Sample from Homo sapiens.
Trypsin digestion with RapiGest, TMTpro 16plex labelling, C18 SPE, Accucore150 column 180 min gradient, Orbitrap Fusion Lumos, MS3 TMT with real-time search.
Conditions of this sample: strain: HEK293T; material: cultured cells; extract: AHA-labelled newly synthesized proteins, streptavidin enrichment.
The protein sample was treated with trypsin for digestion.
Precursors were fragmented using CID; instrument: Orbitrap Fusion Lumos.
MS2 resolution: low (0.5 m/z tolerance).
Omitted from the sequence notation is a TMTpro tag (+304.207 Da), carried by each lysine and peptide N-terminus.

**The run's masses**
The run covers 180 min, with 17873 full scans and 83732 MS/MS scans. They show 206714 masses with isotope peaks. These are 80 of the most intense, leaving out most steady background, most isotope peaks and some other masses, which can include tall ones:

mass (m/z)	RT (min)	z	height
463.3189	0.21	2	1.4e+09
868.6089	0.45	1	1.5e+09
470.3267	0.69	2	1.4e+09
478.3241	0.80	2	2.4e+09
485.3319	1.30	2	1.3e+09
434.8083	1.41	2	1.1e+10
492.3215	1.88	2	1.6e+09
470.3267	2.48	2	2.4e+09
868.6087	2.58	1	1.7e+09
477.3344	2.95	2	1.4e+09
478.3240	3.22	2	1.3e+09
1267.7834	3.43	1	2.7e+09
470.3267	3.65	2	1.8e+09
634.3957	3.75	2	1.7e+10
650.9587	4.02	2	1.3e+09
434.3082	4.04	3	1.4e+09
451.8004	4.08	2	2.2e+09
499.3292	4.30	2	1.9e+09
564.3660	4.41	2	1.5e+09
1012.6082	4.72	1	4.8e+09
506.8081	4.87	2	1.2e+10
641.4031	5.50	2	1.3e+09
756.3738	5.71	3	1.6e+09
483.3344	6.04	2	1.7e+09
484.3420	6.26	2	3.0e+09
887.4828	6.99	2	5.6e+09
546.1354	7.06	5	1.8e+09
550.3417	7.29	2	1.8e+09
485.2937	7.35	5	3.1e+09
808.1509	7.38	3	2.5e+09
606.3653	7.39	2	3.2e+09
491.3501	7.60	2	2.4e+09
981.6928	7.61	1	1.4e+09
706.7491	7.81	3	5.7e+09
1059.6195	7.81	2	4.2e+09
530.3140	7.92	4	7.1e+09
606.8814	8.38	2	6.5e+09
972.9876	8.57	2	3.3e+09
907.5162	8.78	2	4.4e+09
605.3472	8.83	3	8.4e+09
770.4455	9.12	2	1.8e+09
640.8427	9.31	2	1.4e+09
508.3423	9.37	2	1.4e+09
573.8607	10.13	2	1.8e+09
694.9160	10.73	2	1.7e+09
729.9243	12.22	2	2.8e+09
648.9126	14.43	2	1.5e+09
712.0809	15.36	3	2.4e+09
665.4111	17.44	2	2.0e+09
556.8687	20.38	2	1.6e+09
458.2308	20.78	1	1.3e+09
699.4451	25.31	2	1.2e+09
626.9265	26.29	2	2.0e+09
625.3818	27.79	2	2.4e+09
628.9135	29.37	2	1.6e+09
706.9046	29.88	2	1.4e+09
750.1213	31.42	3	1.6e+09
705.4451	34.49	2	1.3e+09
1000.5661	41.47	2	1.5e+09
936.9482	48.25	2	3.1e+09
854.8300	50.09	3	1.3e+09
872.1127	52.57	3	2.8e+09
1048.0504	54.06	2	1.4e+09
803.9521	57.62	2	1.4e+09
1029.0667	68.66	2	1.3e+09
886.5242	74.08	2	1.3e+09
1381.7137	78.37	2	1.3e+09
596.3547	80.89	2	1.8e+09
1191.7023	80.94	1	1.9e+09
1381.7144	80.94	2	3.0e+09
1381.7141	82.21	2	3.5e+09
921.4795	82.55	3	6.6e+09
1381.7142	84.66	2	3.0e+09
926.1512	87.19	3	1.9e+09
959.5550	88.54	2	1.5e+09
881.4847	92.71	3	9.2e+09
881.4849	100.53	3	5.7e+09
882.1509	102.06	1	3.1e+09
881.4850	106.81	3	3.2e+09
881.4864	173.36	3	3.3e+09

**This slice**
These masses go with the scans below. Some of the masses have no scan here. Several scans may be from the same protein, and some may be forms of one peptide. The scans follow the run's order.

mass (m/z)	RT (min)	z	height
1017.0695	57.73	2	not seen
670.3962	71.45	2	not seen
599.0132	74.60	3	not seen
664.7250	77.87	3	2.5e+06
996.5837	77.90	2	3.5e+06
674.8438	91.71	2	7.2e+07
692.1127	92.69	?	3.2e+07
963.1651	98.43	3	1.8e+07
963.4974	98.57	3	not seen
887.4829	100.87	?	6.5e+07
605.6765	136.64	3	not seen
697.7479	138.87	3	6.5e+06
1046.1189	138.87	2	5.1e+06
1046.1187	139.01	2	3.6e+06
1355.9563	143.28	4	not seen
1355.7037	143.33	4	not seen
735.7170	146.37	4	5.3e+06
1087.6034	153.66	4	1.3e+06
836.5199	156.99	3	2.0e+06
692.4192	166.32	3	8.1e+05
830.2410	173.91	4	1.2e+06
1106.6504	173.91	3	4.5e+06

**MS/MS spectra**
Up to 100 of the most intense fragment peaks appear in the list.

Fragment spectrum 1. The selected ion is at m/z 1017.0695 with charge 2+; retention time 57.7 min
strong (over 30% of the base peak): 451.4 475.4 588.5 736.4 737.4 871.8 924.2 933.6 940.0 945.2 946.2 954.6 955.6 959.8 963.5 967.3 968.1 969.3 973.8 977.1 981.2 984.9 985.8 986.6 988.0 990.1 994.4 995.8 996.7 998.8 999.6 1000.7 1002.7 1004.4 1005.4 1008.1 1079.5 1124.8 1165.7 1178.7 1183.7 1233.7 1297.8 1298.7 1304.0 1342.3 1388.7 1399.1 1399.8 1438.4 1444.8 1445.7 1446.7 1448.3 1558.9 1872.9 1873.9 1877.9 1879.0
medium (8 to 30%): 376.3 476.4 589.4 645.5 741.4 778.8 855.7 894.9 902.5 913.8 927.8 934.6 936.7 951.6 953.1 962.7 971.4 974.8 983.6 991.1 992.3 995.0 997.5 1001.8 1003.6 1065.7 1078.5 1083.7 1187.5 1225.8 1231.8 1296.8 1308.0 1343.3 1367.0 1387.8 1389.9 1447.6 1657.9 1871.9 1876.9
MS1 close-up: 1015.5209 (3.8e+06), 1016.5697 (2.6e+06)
Peptide: AVLGPLVGAVDQ(+0.98)GTSSTR
Probability correct: 85%
From: Glycerol kinase 3 (GK3, Q14409) (or a close relative)
Peak annotations: y9 = 951.6, y11 = 1079.5, y12 = 1178.7, y14 = 1388.7, y15 = 1445.7, y16 = 1558.9, y17 = 1657.9, b1 = 376.3, b2 = 475.4, b3 = 588.5, b4 = 645.5, b6 = 855.7, b7 = 954.6, b11 = 1296.8, b7-H2O = 936.7, a8 = 983.6, p-H2O 2+ = 1008.1, y15 13C = 1446.7

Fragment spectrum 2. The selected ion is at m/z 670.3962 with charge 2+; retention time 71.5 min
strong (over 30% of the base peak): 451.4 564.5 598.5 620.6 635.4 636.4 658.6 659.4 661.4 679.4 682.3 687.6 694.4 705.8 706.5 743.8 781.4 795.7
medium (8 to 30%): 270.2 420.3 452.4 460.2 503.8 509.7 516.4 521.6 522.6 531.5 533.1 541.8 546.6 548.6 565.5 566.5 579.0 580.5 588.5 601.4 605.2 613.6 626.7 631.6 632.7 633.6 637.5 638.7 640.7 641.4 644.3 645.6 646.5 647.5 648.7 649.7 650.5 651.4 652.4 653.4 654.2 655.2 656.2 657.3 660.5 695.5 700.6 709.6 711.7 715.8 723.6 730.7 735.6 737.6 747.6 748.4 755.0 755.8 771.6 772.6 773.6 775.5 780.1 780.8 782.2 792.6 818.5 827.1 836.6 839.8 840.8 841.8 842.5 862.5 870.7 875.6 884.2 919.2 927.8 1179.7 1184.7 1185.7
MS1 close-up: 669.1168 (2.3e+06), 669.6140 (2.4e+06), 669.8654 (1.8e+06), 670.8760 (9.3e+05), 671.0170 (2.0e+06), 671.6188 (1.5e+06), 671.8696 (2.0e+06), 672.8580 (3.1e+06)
Peptide: no reliable match

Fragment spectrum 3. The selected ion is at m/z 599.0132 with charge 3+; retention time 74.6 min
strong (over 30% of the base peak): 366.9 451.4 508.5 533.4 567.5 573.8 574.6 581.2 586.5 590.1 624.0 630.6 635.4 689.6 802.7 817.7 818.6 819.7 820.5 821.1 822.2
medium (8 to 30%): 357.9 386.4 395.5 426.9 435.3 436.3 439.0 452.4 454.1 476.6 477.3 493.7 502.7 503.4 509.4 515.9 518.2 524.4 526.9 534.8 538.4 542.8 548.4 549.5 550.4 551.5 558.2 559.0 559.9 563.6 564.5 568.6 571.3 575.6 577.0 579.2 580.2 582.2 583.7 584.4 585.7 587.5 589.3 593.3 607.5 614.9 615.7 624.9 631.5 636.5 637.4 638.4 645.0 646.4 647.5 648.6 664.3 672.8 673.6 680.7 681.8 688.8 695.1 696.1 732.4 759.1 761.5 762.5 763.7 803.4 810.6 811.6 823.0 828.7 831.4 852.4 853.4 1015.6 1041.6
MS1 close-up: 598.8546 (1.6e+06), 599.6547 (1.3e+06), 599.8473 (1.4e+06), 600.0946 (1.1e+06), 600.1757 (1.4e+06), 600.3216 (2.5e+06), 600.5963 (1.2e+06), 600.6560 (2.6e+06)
Peptide: MVPFHFPPSK
Probability correct: 65%
From: SCL-interrupting locus protein (STIL, Q15468), if the peptide is right
Peak annotations: y1 = 451.4, y2 = 538.4, y3 = 635.4, y4 = 732.4, y4 2+ = 366.9, y8 2+ = 630.6, b1 = 436.3, b7 2+ = 581.2, b9 2+ = 672.8, y1 13C = 452.4, y3 13C = 636.5

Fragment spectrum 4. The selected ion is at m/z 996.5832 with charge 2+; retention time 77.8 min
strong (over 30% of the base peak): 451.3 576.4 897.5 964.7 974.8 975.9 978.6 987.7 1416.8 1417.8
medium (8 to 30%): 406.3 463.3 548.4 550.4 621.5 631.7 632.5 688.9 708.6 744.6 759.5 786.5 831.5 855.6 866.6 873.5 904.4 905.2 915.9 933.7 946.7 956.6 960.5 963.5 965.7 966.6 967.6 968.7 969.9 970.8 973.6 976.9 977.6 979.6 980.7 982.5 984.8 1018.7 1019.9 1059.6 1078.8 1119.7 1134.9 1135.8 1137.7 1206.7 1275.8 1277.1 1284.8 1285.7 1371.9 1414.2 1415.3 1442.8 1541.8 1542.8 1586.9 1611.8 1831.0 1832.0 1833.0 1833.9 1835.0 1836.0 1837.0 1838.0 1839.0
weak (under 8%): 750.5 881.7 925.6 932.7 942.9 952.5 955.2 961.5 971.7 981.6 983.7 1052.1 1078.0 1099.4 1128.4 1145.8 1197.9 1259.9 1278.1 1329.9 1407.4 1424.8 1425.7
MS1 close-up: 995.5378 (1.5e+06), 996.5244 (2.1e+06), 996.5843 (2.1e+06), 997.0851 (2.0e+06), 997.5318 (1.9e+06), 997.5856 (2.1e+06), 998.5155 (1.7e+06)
Peptide: TGLPLSTYFSAVK
Probability correct: 99%
From: Glycerol kinase 3 (GK3, Q14409) (or a close relative)
Peak annotations: y1 = 451.3, y2 = 550.4, y3 = 621.5, y4 = 708.6, y5 = 855.6, y6 = 1018.7, y7 = 1119.7, y8 = 1206.7, y10 = 1416.8, y12 = 1586.9, b1 = 406.3, b2 = 463.3, b3 = 576.4, b5 = 786.5, b6 = 873.5, b7 = 974.8, b8 = 1137.7, b9 = 1284.8, b10 = 1371.9, b11 = 1442.8, b12 = 1541.8, b7-H2O = 956.6, b11-H2O = 1424.8, a3 = 548.4, p-H2O 2+ = 987.7, b9 13C = 1285.7, y10 13C = 1417.8, b11-H2O 13C = 1425.7, b12 13C = 1542.8

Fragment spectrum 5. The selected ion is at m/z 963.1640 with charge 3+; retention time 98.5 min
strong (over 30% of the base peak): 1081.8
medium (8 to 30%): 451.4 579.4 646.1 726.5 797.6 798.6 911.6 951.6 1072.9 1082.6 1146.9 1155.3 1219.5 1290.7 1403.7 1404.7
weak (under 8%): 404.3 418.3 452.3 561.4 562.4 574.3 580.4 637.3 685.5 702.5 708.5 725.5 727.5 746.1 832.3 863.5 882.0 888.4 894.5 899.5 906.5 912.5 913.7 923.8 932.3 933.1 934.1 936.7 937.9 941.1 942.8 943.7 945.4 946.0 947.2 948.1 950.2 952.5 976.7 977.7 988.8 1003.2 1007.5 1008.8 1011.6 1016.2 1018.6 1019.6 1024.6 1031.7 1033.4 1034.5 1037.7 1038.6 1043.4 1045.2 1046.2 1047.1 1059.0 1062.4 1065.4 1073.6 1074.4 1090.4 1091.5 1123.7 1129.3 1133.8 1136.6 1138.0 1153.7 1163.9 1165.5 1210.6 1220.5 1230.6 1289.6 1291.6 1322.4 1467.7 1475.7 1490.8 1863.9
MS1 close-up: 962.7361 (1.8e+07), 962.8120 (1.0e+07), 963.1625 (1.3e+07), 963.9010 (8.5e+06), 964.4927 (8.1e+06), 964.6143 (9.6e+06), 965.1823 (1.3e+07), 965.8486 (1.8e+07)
Peptide: LSDQDLDQALSDEELNAFQK
Probability correct: 99%
From: Mitochondrial Rho GTPase 2 (RHOT2, Q8IXI1)
Peak annotations: y1 = 451.4, y2 = 579.4, y3 = 726.5, y4 = 797.6, y5 = 911.6, y6 = 1024.6, y7 = 1153.7, b1 = 418.3, b5 = 863.5, b6 = 976.7, b9 = 1290.7, b9 2+ = 646.1, b10 = 1403.7, b10 2+ = 702.5, b11 = 1490.8, b14 = 1863.9, b17 2+ = 1081.8, b18 2+ = 1155.3, y2-H2O = 561.4, y2-NH3 = 562.4, y3-H2O = 708.5, y5-NH3 = 894.5, b17-H2O 2+ = 1072.9, b19 2+ or b8 = 1219.5, y1 13C = 452.3, y2 13C = 580.4, y3 13C = 727.5, y5 13C = 912.5, b6 13C = 977.7, b9 13C = 1291.6, b10 13C = 1404.7

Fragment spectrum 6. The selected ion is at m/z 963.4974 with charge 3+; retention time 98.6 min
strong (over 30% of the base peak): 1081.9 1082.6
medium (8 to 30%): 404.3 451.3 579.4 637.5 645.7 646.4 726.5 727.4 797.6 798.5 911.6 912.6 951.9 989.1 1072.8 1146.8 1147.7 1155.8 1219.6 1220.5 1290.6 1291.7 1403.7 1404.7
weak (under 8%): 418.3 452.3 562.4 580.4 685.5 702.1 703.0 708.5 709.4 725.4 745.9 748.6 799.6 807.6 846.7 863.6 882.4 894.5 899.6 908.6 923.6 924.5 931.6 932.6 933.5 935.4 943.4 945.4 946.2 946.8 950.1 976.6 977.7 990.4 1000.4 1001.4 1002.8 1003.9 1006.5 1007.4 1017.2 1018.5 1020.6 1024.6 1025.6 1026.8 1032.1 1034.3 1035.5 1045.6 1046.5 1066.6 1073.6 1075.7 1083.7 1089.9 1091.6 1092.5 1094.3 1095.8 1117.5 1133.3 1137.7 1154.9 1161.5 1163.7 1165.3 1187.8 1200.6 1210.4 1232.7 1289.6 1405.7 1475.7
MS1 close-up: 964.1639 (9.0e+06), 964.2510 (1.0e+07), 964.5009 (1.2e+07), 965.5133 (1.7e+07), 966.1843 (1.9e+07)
Peptide: LSDQDLDQALSDEELNAFQK selected as M+1
Probability correct: 50%
Lower-ranked matches: LSDQDLDQ(+0.98)ALSDEELNAFQK - 35%
From: Mitochondrial Rho GTPase 2 (RHOT2, Q8IXI1)
Peak annotations for the leading candidate: y1 = 451.3, y2 = 579.4, y3 = 726.5, y4 = 797.6, y5 = 911.6, y6 = 1024.6, b1 = 418.3, b4 = 748.6, b5 = 863.6, b6 = 976.6, b7 = 1091.6, b9 = 1290.6, b10 = 1403.7, b11 2+ = 745.9, b15 2+ = 989.1, b17 2+ = 1081.9, y2-NH3 = 562.4, y3-H2O = 708.5, y5-NH3 = 894.5, b17-H2O 2+ = 1072.8, b8 or b19 2+ = 1219.6, y1 13C = 452.3, y2 13C = 580.4, y3 13C = 727.4, y5 13C = 912.6, b6 13C = 977.7, y6 13C = 1025.6, b7 13C = 1092.5, b9 13C = 1291.7, b10 13C = 1404.7

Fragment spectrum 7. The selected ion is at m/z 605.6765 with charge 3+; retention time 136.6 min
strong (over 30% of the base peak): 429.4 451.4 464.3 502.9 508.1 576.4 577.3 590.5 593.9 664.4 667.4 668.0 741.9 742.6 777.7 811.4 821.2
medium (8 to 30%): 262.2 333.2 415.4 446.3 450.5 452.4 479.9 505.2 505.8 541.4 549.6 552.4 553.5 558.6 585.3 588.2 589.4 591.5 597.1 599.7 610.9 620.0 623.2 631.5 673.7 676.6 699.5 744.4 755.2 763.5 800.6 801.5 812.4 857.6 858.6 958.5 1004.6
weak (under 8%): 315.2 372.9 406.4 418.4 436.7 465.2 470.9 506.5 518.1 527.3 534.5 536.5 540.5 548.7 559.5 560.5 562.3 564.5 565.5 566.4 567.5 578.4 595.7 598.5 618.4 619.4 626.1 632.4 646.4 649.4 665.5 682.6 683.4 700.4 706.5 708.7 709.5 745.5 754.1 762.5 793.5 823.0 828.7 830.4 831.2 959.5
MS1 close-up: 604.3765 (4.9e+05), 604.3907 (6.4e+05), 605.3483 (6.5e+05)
Peptide: TLAPGLFFSLMASR
Probability correct: 99%
From: Dehydrogenase/reductase SDR family member 7B (DHRS7B, Q6IAN0)
Peak annotations: y2 = 262.2, y3 = 333.2, y4 = 464.3, y5 = 577.3, y6 = 664.4, y7 = 811.4, y8 = 958.5, y8 2+ = 479.9, b3 = 590.5, b5 = 744.4, b6 = 857.6, b7 = 1004.6, b7 2+ = 502.9, b8 2+ = 576.4, b9 2+ = 620.0, b10 2+ = 676.6, b11 2+ = 741.9, b12 2+ = 777.7, b13 2+ = 821.2, y3-H2O = 315.2, y6-H2O = 646.4, b9-H2O 2+ = 610.9, b10-H2O 2+ = 667.4, p-H2O 3+ = 599.7, y4 13C = 465.2, y5 13C = 578.4, b3 13C = 591.5, y6 13C = 665.5, b5 13C = 745.5, y7 13C = 812.4, b6 13C = 858.6, y8 13C = 959.5

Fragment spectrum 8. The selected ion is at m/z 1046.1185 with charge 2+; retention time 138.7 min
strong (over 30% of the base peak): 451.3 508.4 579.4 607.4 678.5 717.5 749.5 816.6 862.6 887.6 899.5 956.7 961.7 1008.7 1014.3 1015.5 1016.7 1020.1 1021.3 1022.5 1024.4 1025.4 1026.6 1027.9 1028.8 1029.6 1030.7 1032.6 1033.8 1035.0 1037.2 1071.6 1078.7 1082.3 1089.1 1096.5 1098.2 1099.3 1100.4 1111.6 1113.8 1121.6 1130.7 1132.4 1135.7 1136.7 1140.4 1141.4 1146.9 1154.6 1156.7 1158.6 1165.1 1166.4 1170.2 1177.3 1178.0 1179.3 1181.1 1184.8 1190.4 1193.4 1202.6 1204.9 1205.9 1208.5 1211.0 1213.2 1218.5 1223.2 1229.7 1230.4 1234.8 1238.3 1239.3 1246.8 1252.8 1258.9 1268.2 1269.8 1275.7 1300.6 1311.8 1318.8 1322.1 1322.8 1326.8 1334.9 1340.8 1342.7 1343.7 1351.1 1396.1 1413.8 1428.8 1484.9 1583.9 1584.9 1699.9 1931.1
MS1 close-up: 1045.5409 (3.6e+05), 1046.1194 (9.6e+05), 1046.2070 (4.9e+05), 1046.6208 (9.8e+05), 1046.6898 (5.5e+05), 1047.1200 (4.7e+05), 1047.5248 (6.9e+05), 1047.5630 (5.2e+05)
Peptide: SPVEVAQDVLAAVGK
Probability correct: 99%
From: Dehydrogenase/reductase SDR family member 7B (DHRS7B, Q6IAN0)
Peak annotations: y1 = 451.3, y2 = 508.4, y3 = 607.4, y4 = 678.5, y5 = 749.5, y6 = 862.6, y7 = 961.7, y9 = 1204.9, y10 = 1275.7, y14 = 1699.9, b4 = 717.5, b5 = 816.6, b6 = 887.6, b7 = 1015.5, b8 = 1130.7, b9 = 1229.7, b10 = 1342.7, b11 = 1413.8, b12 = 1484.9, b13 = 1583.9, p-H2O 2+ = 1037.2, y9 13C = 1205.9, b10 13C = 1343.7, b13 13C = 1584.9

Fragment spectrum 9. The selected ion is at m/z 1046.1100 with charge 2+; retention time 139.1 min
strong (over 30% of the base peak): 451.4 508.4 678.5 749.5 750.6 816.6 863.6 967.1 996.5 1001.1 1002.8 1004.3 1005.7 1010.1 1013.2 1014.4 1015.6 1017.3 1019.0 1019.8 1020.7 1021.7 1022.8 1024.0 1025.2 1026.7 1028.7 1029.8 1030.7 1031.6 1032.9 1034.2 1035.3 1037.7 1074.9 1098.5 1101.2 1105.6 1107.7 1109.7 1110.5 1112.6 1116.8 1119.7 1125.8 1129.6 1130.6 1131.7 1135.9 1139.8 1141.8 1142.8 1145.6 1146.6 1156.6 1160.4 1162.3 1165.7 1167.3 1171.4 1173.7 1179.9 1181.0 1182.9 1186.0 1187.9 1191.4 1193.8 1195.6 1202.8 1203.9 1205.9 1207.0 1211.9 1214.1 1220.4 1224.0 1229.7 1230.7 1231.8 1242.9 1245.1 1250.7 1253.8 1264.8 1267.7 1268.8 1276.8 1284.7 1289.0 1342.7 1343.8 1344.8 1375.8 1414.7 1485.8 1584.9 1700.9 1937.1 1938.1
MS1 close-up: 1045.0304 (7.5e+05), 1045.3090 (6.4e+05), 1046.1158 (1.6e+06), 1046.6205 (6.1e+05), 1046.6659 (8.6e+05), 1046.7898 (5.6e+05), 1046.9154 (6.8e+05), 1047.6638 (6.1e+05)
Same precursor as scan 8 and at about the same time. Shared peaks include scan 8's b5, b9, b10, y1, y2, y4 and y5.
Peptide: SPVEVAQDVLAAVGK
Probability correct: 90%
From: Dehydrogenase/reductase SDR family member 7B (DHRS7B, Q6IAN0)
Peak annotations: y1 = 451.4, y2 = 508.4, y4 = 678.5, y5 = 749.5, b5 = 816.6, b9 = 1229.7, b10 = 1342.7

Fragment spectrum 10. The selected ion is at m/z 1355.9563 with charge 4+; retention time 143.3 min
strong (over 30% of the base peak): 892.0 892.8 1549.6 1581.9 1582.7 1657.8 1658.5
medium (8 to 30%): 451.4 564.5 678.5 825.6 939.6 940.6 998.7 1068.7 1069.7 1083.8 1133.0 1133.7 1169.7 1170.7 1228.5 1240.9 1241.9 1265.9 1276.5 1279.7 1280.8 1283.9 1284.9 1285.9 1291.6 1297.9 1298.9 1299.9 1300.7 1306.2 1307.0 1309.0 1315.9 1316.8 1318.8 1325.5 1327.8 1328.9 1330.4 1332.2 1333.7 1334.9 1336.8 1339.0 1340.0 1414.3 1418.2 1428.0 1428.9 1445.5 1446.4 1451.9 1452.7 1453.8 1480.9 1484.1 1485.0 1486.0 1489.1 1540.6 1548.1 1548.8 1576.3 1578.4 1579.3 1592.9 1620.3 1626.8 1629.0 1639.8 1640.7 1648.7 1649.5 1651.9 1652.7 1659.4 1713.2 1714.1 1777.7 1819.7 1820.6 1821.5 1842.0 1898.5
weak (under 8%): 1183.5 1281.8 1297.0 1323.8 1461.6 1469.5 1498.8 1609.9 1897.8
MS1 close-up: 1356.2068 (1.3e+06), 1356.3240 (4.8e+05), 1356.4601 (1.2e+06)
Peptide: YQGLQQQEAKPDGLVTDSSAELQSLEQQLEEAQTENFNIK selected as M+1
Probability correct: 50%
Lower-ranked matches: YQGLQQQEAKPDGLVTDSSAELQ(+0.98)SLEQQLEEAQTENFNIK - 10%
From: Early endosome antigen 1 (EEA1, Q15075), if the peptide is right
Peak annotations for the leading candidate: y1 = 451.4, y2 = 564.5, y3 = 678.5, y4 = 825.6, y5 = 939.6, y6 = 1068.7, y7 = 1169.7, y8 = 1297.9, y11 = 1626.8, y30 2+ = 1819.7, b8 = 1279.7, b10 2+ = 892.0, b15 2+ = 1133.0, b16 2+ = 1183.5, b17 2+ = 1240.9, b19 2+ = 1327.8, b21 2+ = 1428.0, b23 2+ = 1548.8, b25 2+ = 1648.7, b29 2+ = 1897.8, y11-NH3 = 1609.9, y23-H2O 2+ = 1461.6, b7-NH3 = 1133.7, b9-NH3 = 1333.7, b24-H2O 2+ = 1582.7, b26 2+ or y28 2+ = 1713.2, y5 13C = 940.6, y6 13C = 1069.7, y7 13C = 1170.7, y8 13C = 1298.9

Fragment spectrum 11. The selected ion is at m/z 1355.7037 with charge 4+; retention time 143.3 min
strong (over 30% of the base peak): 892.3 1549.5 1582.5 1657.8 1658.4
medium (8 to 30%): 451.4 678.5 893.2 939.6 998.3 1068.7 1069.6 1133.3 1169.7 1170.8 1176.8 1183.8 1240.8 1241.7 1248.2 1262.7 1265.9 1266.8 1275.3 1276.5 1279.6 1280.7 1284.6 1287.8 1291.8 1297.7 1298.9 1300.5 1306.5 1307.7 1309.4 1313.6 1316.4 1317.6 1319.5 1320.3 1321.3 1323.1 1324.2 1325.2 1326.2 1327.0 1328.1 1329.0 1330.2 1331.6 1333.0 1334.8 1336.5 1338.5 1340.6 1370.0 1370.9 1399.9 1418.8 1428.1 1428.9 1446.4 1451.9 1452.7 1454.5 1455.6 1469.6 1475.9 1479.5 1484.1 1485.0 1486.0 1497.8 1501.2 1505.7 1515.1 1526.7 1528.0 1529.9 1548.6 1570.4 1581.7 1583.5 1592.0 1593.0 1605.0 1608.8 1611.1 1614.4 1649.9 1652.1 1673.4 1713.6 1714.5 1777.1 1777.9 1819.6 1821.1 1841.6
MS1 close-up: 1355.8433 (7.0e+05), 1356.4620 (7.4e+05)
Peptide: YQGLQQQEAKPDGLVTDSSAELQSLEQQLEEAQTENFNIK
Probability correct: 99%
From: Early endosome antigen 1 (EEA1, Q15075)
Peak annotations: y1 = 451.4, y3 = 678.5, y5 = 939.6, y6 = 1068.7, y7 = 1169.7, y8 = 1297.7, y10 = 1497.8, y30 2+ = 1819.6, b8 = 1279.6, b10 2+ = 892.3, b12 2+ = 998.3, b17 2+ = 1240.8, b21 2+ = 1428.1, b23 2+ = 1548.6, b24 2+ = 1592.0, b27 2+ = 1777.1, y8-NH3 = 1280.7, y6 13C = 1069.6, y7 13C = 1170.8

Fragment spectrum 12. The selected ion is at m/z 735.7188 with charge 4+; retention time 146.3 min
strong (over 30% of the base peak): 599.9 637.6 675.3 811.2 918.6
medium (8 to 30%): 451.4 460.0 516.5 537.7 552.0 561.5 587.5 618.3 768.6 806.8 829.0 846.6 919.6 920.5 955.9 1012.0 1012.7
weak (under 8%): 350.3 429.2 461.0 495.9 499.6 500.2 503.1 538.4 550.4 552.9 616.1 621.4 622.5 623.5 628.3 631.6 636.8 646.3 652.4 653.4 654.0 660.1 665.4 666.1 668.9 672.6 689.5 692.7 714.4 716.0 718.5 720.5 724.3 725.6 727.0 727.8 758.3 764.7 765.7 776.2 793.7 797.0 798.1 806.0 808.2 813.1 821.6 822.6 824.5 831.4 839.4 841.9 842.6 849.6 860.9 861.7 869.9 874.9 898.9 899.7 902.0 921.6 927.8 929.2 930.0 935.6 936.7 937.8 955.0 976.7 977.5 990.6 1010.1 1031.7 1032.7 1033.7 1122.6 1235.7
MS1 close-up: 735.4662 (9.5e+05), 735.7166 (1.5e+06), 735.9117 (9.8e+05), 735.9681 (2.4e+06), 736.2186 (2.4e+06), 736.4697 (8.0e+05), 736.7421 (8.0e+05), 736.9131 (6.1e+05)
Peptide: KKDVILADLLPSLAVYLR
Probability correct: 95%
From: Dehydrogenase/reductase SDR family member 7B (DHRS7B, Q6IAN0)
Peak annotations: y3 = 451.4, y4 = 550.4, y7 = 821.6, y8 = 918.6, y8 2+ = 460.0, y9 = 1031.7, y9 2+ = 516.5, y15 2+ = 829.0, b10 2+ = 1012.0

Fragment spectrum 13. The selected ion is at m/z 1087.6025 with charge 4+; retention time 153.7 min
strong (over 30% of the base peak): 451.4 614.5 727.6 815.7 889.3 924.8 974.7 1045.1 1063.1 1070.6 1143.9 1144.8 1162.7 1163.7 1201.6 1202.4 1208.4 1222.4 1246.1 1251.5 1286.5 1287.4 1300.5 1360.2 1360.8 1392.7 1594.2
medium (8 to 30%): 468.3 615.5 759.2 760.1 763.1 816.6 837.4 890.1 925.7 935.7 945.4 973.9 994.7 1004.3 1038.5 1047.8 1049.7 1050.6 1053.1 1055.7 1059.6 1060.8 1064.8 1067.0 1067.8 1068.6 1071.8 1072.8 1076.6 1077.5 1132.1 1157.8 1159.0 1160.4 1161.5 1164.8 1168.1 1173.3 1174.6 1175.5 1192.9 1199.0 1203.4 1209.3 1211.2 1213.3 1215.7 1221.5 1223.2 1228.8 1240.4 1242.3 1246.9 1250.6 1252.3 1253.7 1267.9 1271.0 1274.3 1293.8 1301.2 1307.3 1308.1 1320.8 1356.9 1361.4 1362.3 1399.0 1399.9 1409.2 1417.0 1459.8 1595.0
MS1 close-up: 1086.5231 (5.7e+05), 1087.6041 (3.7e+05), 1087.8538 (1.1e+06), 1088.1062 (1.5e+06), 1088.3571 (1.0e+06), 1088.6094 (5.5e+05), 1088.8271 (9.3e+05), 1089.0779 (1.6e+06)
Peptide: YPELQNLPQELFAVDPTTVSQGLKDEVLYK
Probability correct: 90%
From: Dual specificity protein phosphatase 12 (DUSP12, Q9UNI6)
Peak annotations: y1 = 451.4, y2 = 614.5, y3 = 727.6, y6 = 1070.6, y15 2+ = 1143.9, y15 3+ = 763.1, y16 2+ = 1201.6, y17 2+ = 1250.6, y18 2+ = 1286.5, y19 2+ = 1360.2, b1 = 468.3, b6 = 1049.7, b7 = 1162.7, b20 2+ = 1274.3, b6 13C = 1050.6, b7 13C = 1163.7

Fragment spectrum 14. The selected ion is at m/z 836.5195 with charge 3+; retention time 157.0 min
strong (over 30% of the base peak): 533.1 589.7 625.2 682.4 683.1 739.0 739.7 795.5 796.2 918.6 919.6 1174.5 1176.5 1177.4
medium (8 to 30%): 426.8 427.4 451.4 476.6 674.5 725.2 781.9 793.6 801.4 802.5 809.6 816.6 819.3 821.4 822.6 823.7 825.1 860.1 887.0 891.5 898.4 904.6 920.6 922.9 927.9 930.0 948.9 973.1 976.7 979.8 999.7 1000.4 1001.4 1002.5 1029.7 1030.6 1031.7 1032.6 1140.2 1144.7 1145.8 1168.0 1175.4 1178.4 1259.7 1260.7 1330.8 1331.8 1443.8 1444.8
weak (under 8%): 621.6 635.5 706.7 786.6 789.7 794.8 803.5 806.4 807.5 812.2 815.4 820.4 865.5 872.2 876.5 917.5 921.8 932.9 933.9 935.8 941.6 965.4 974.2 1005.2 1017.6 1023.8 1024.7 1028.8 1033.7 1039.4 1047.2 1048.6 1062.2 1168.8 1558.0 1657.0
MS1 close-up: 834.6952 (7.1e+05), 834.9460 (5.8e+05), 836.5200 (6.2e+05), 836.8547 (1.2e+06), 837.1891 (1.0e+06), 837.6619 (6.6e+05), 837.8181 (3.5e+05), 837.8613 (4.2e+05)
Relative to scan 12, the neutral mass is about 432.31 Da lighter. Recurring here: that scan's y3, y7, y8 and y9. Shifted by that mass, divided by the ion's charge: that scan's b10 2+ to 795.5 (b9 2+ here).
Peptide: KDVILADLLPSLAVYLR
Probability correct: 99%
From: Dehydrogenase/reductase SDR family member 7B (DHRS7B, Q6IAN0)
Peak annotations: y3 = 451.4, y7 = 821.4, y8 = 918.6, y9 = 1031.7, y10 = 1144.7, y11 = 1259.7, y12 = 1330.8, y13 = 1443.8, b2 2+ = 426.8, b3 2+ = 476.6, b4 2+ = 533.1, b5 2+ = 589.7, b6 2+ = 625.2, b7 2+ = 682.4, b8 2+ = 739.0, b9 2+ = 795.5, b13 2+ = 979.8, b9-H2O 2+ = 786.6, y9 13C = 1032.6

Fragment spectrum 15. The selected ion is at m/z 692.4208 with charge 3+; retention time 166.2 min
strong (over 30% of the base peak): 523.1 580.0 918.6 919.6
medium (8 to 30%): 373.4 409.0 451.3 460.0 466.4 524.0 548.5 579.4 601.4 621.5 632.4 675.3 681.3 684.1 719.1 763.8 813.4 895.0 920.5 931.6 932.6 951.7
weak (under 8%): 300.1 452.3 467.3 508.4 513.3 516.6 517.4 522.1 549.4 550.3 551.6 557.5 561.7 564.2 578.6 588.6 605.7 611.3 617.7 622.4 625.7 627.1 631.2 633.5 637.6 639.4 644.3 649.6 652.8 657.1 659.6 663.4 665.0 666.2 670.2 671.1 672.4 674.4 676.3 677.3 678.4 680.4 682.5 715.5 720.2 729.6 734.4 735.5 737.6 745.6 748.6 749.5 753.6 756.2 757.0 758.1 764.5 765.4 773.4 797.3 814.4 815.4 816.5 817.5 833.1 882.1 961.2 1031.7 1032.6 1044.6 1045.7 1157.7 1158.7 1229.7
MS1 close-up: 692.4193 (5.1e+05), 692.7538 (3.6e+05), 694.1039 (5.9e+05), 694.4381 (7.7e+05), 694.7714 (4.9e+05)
Relative to scan 14, the neutral mass is about 432.30 Da lighter. The peaks in common include scan 14's y3, y8 and y9. Shifted by that mass, divided by the ion's charge: that scan's b5 2+ to 373.4 (b4 2+ here), b6 2+ to 409.0 (b5 2+ here), b7 2+ to 466.4 (b6 2+ here), b8 2+ to 523.1 (b7 2+ here), b9 2+ to 579.4 (b8 2+ here).
Peptide: DVILADLLPSLAVYLR
Probability correct: 99%
From: Dehydrogenase/reductase SDR family member 7B (DHRS7B, Q6IAN0)
Peak annotations: y3 = 451.3, y4 = 550.3, y5 = 621.5, y8 = 918.6, y8 2+ = 460.0, y9 = 1031.7, b3 = 632.4, b4 = 745.6, b4 2+ = 373.4, b5 = 816.5, b5 2+ = 409.0, b6 = 931.6, b6 2+ = 466.4, b7 = 1044.6, b7 2+ = 523.1, b8 = 1157.7, b8 2+ = 579.4, b12 2+ = 763.8, b13 2+ = 813.4, b14 2+ = 895.0, b11-H2O 2+ = 719.1, y3 13C = 452.3, b3 13C = 633.5, b6 13C = 932.6, y9 13C = 1032.6

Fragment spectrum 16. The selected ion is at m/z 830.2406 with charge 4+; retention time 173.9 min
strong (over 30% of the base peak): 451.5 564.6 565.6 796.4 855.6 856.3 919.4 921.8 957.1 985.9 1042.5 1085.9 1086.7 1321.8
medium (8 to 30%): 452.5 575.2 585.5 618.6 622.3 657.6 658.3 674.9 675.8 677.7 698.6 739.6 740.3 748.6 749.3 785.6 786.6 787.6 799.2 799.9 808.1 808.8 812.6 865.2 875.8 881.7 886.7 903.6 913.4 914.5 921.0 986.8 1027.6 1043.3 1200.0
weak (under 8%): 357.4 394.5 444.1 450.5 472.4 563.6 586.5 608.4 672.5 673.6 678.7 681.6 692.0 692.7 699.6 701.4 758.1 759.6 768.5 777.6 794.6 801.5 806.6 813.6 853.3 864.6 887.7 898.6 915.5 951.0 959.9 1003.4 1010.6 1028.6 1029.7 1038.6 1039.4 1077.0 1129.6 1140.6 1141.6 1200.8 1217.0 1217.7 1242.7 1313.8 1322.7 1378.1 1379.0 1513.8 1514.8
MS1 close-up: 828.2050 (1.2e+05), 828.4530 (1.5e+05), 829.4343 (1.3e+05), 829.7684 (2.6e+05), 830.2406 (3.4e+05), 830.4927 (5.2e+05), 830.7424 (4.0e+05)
Peptide: IQQLVQDIASLTLLEISDLNELLK
Probability correct: 99%
From: Large ribosomal subunit protein bL12m (MRPL12, P52815)
Peak annotations: y1 = 451.5, y2 = 564.6, y3 = 677.7, y4 = 806.6, y7 2+ = 575.2, y8 2+ = 618.6, y10 2+ = 739.6, y11 2+ = 796.4, y14 2+ = 959.9, y15 2+ = 1003.4, y19 2+ = 1217.0, b4 = 787.6, b5 = 886.7, b8 = 1242.7, b12 2+ = 808.1, b15 2+ = 985.9, b16 2+ = 1042.5, b17 2+ = 1085.9, b19 2+ = 1200.0, b12-H2O 2+ = 799.2, b13-H2O 2+ = 855.6, b3-NH3 or b9 2+ = 657.6, b14 2+ or y5 = 921.0, y1 13C = 452.5, y2 13C = 565.6, y3 13C = 678.7, b5 13C = 887.7

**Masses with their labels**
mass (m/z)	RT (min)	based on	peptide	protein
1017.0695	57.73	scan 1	AVLGPLVGAVDQ(+0.98)GTSSTR	GK3 (or a close relative)
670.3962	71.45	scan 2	no label	-
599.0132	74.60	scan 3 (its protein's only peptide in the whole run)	MVPFHFPPSK (uncertain)	STIL, if the peptide is right (rests on one peptide)
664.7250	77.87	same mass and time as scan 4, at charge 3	TGLPLSTYFSAVK	GK3 (or a close relative)
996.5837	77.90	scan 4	TGLPLSTYFSAVK	GK3 (or a close relative)
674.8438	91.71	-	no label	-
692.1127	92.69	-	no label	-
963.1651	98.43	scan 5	LSDQDLDQALSDEELNAFQK	RHOT2
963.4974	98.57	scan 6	LSDQDLDQALSDEELNAFQK selected as M+1 (uncertain)	RHOT2
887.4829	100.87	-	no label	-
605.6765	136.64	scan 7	TLAPGLFFSLMASR	DHRS7B
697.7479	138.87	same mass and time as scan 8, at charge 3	SPVEVAQDVLAAVGK	DHRS7B
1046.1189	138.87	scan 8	SPVEVAQDVLAAVGK	DHRS7B
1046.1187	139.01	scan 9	SPVEVAQDVLAAVGK	DHRS7B
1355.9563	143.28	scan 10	YQGLQQQEAKPDGLVTDSSAELQSLEQQLEEAQTENFNIK selected as M+1 (uncertain)	EEA1, if the peptide is right
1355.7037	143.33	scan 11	YQGLQQQEAKPDGLVTDSSAELQSLEQQLEEAQTENFNIK	EEA1
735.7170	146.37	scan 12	KKDVILADLLPSLAVYLR	DHRS7B
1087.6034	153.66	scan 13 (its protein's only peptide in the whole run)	YPELQNLPQELFAVDPTTVSQGLKDEVLYK	DUSP12 (rests on one peptide)
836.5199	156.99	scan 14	KDVILADLLPSLAVYLR	DHRS7B
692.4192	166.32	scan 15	DVILADLLPSLAVYLR	DHRS7B
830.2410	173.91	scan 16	IQQLVQDIASLTLLEISDLNELLK	MRPL12
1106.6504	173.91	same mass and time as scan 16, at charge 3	IQQLVQDIASLTLLEISDLNELLK	MRPL12

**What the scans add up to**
- Scans 1 and 4: 2 peptides of Glycerol kinase 3 (GK3, Q14409). These scans cover residues 7-24 and 141-153 of its 553 residues. Each could also come from a close relative.
- Scans 7, 8, 9, 12, 14 and 15: 5 peptides of Dehydrogenase/reductase SDR family member 7B (DHRS7B, Q6IAN0). These scans cover residues 268-282 and 284-315 of its 325 residues.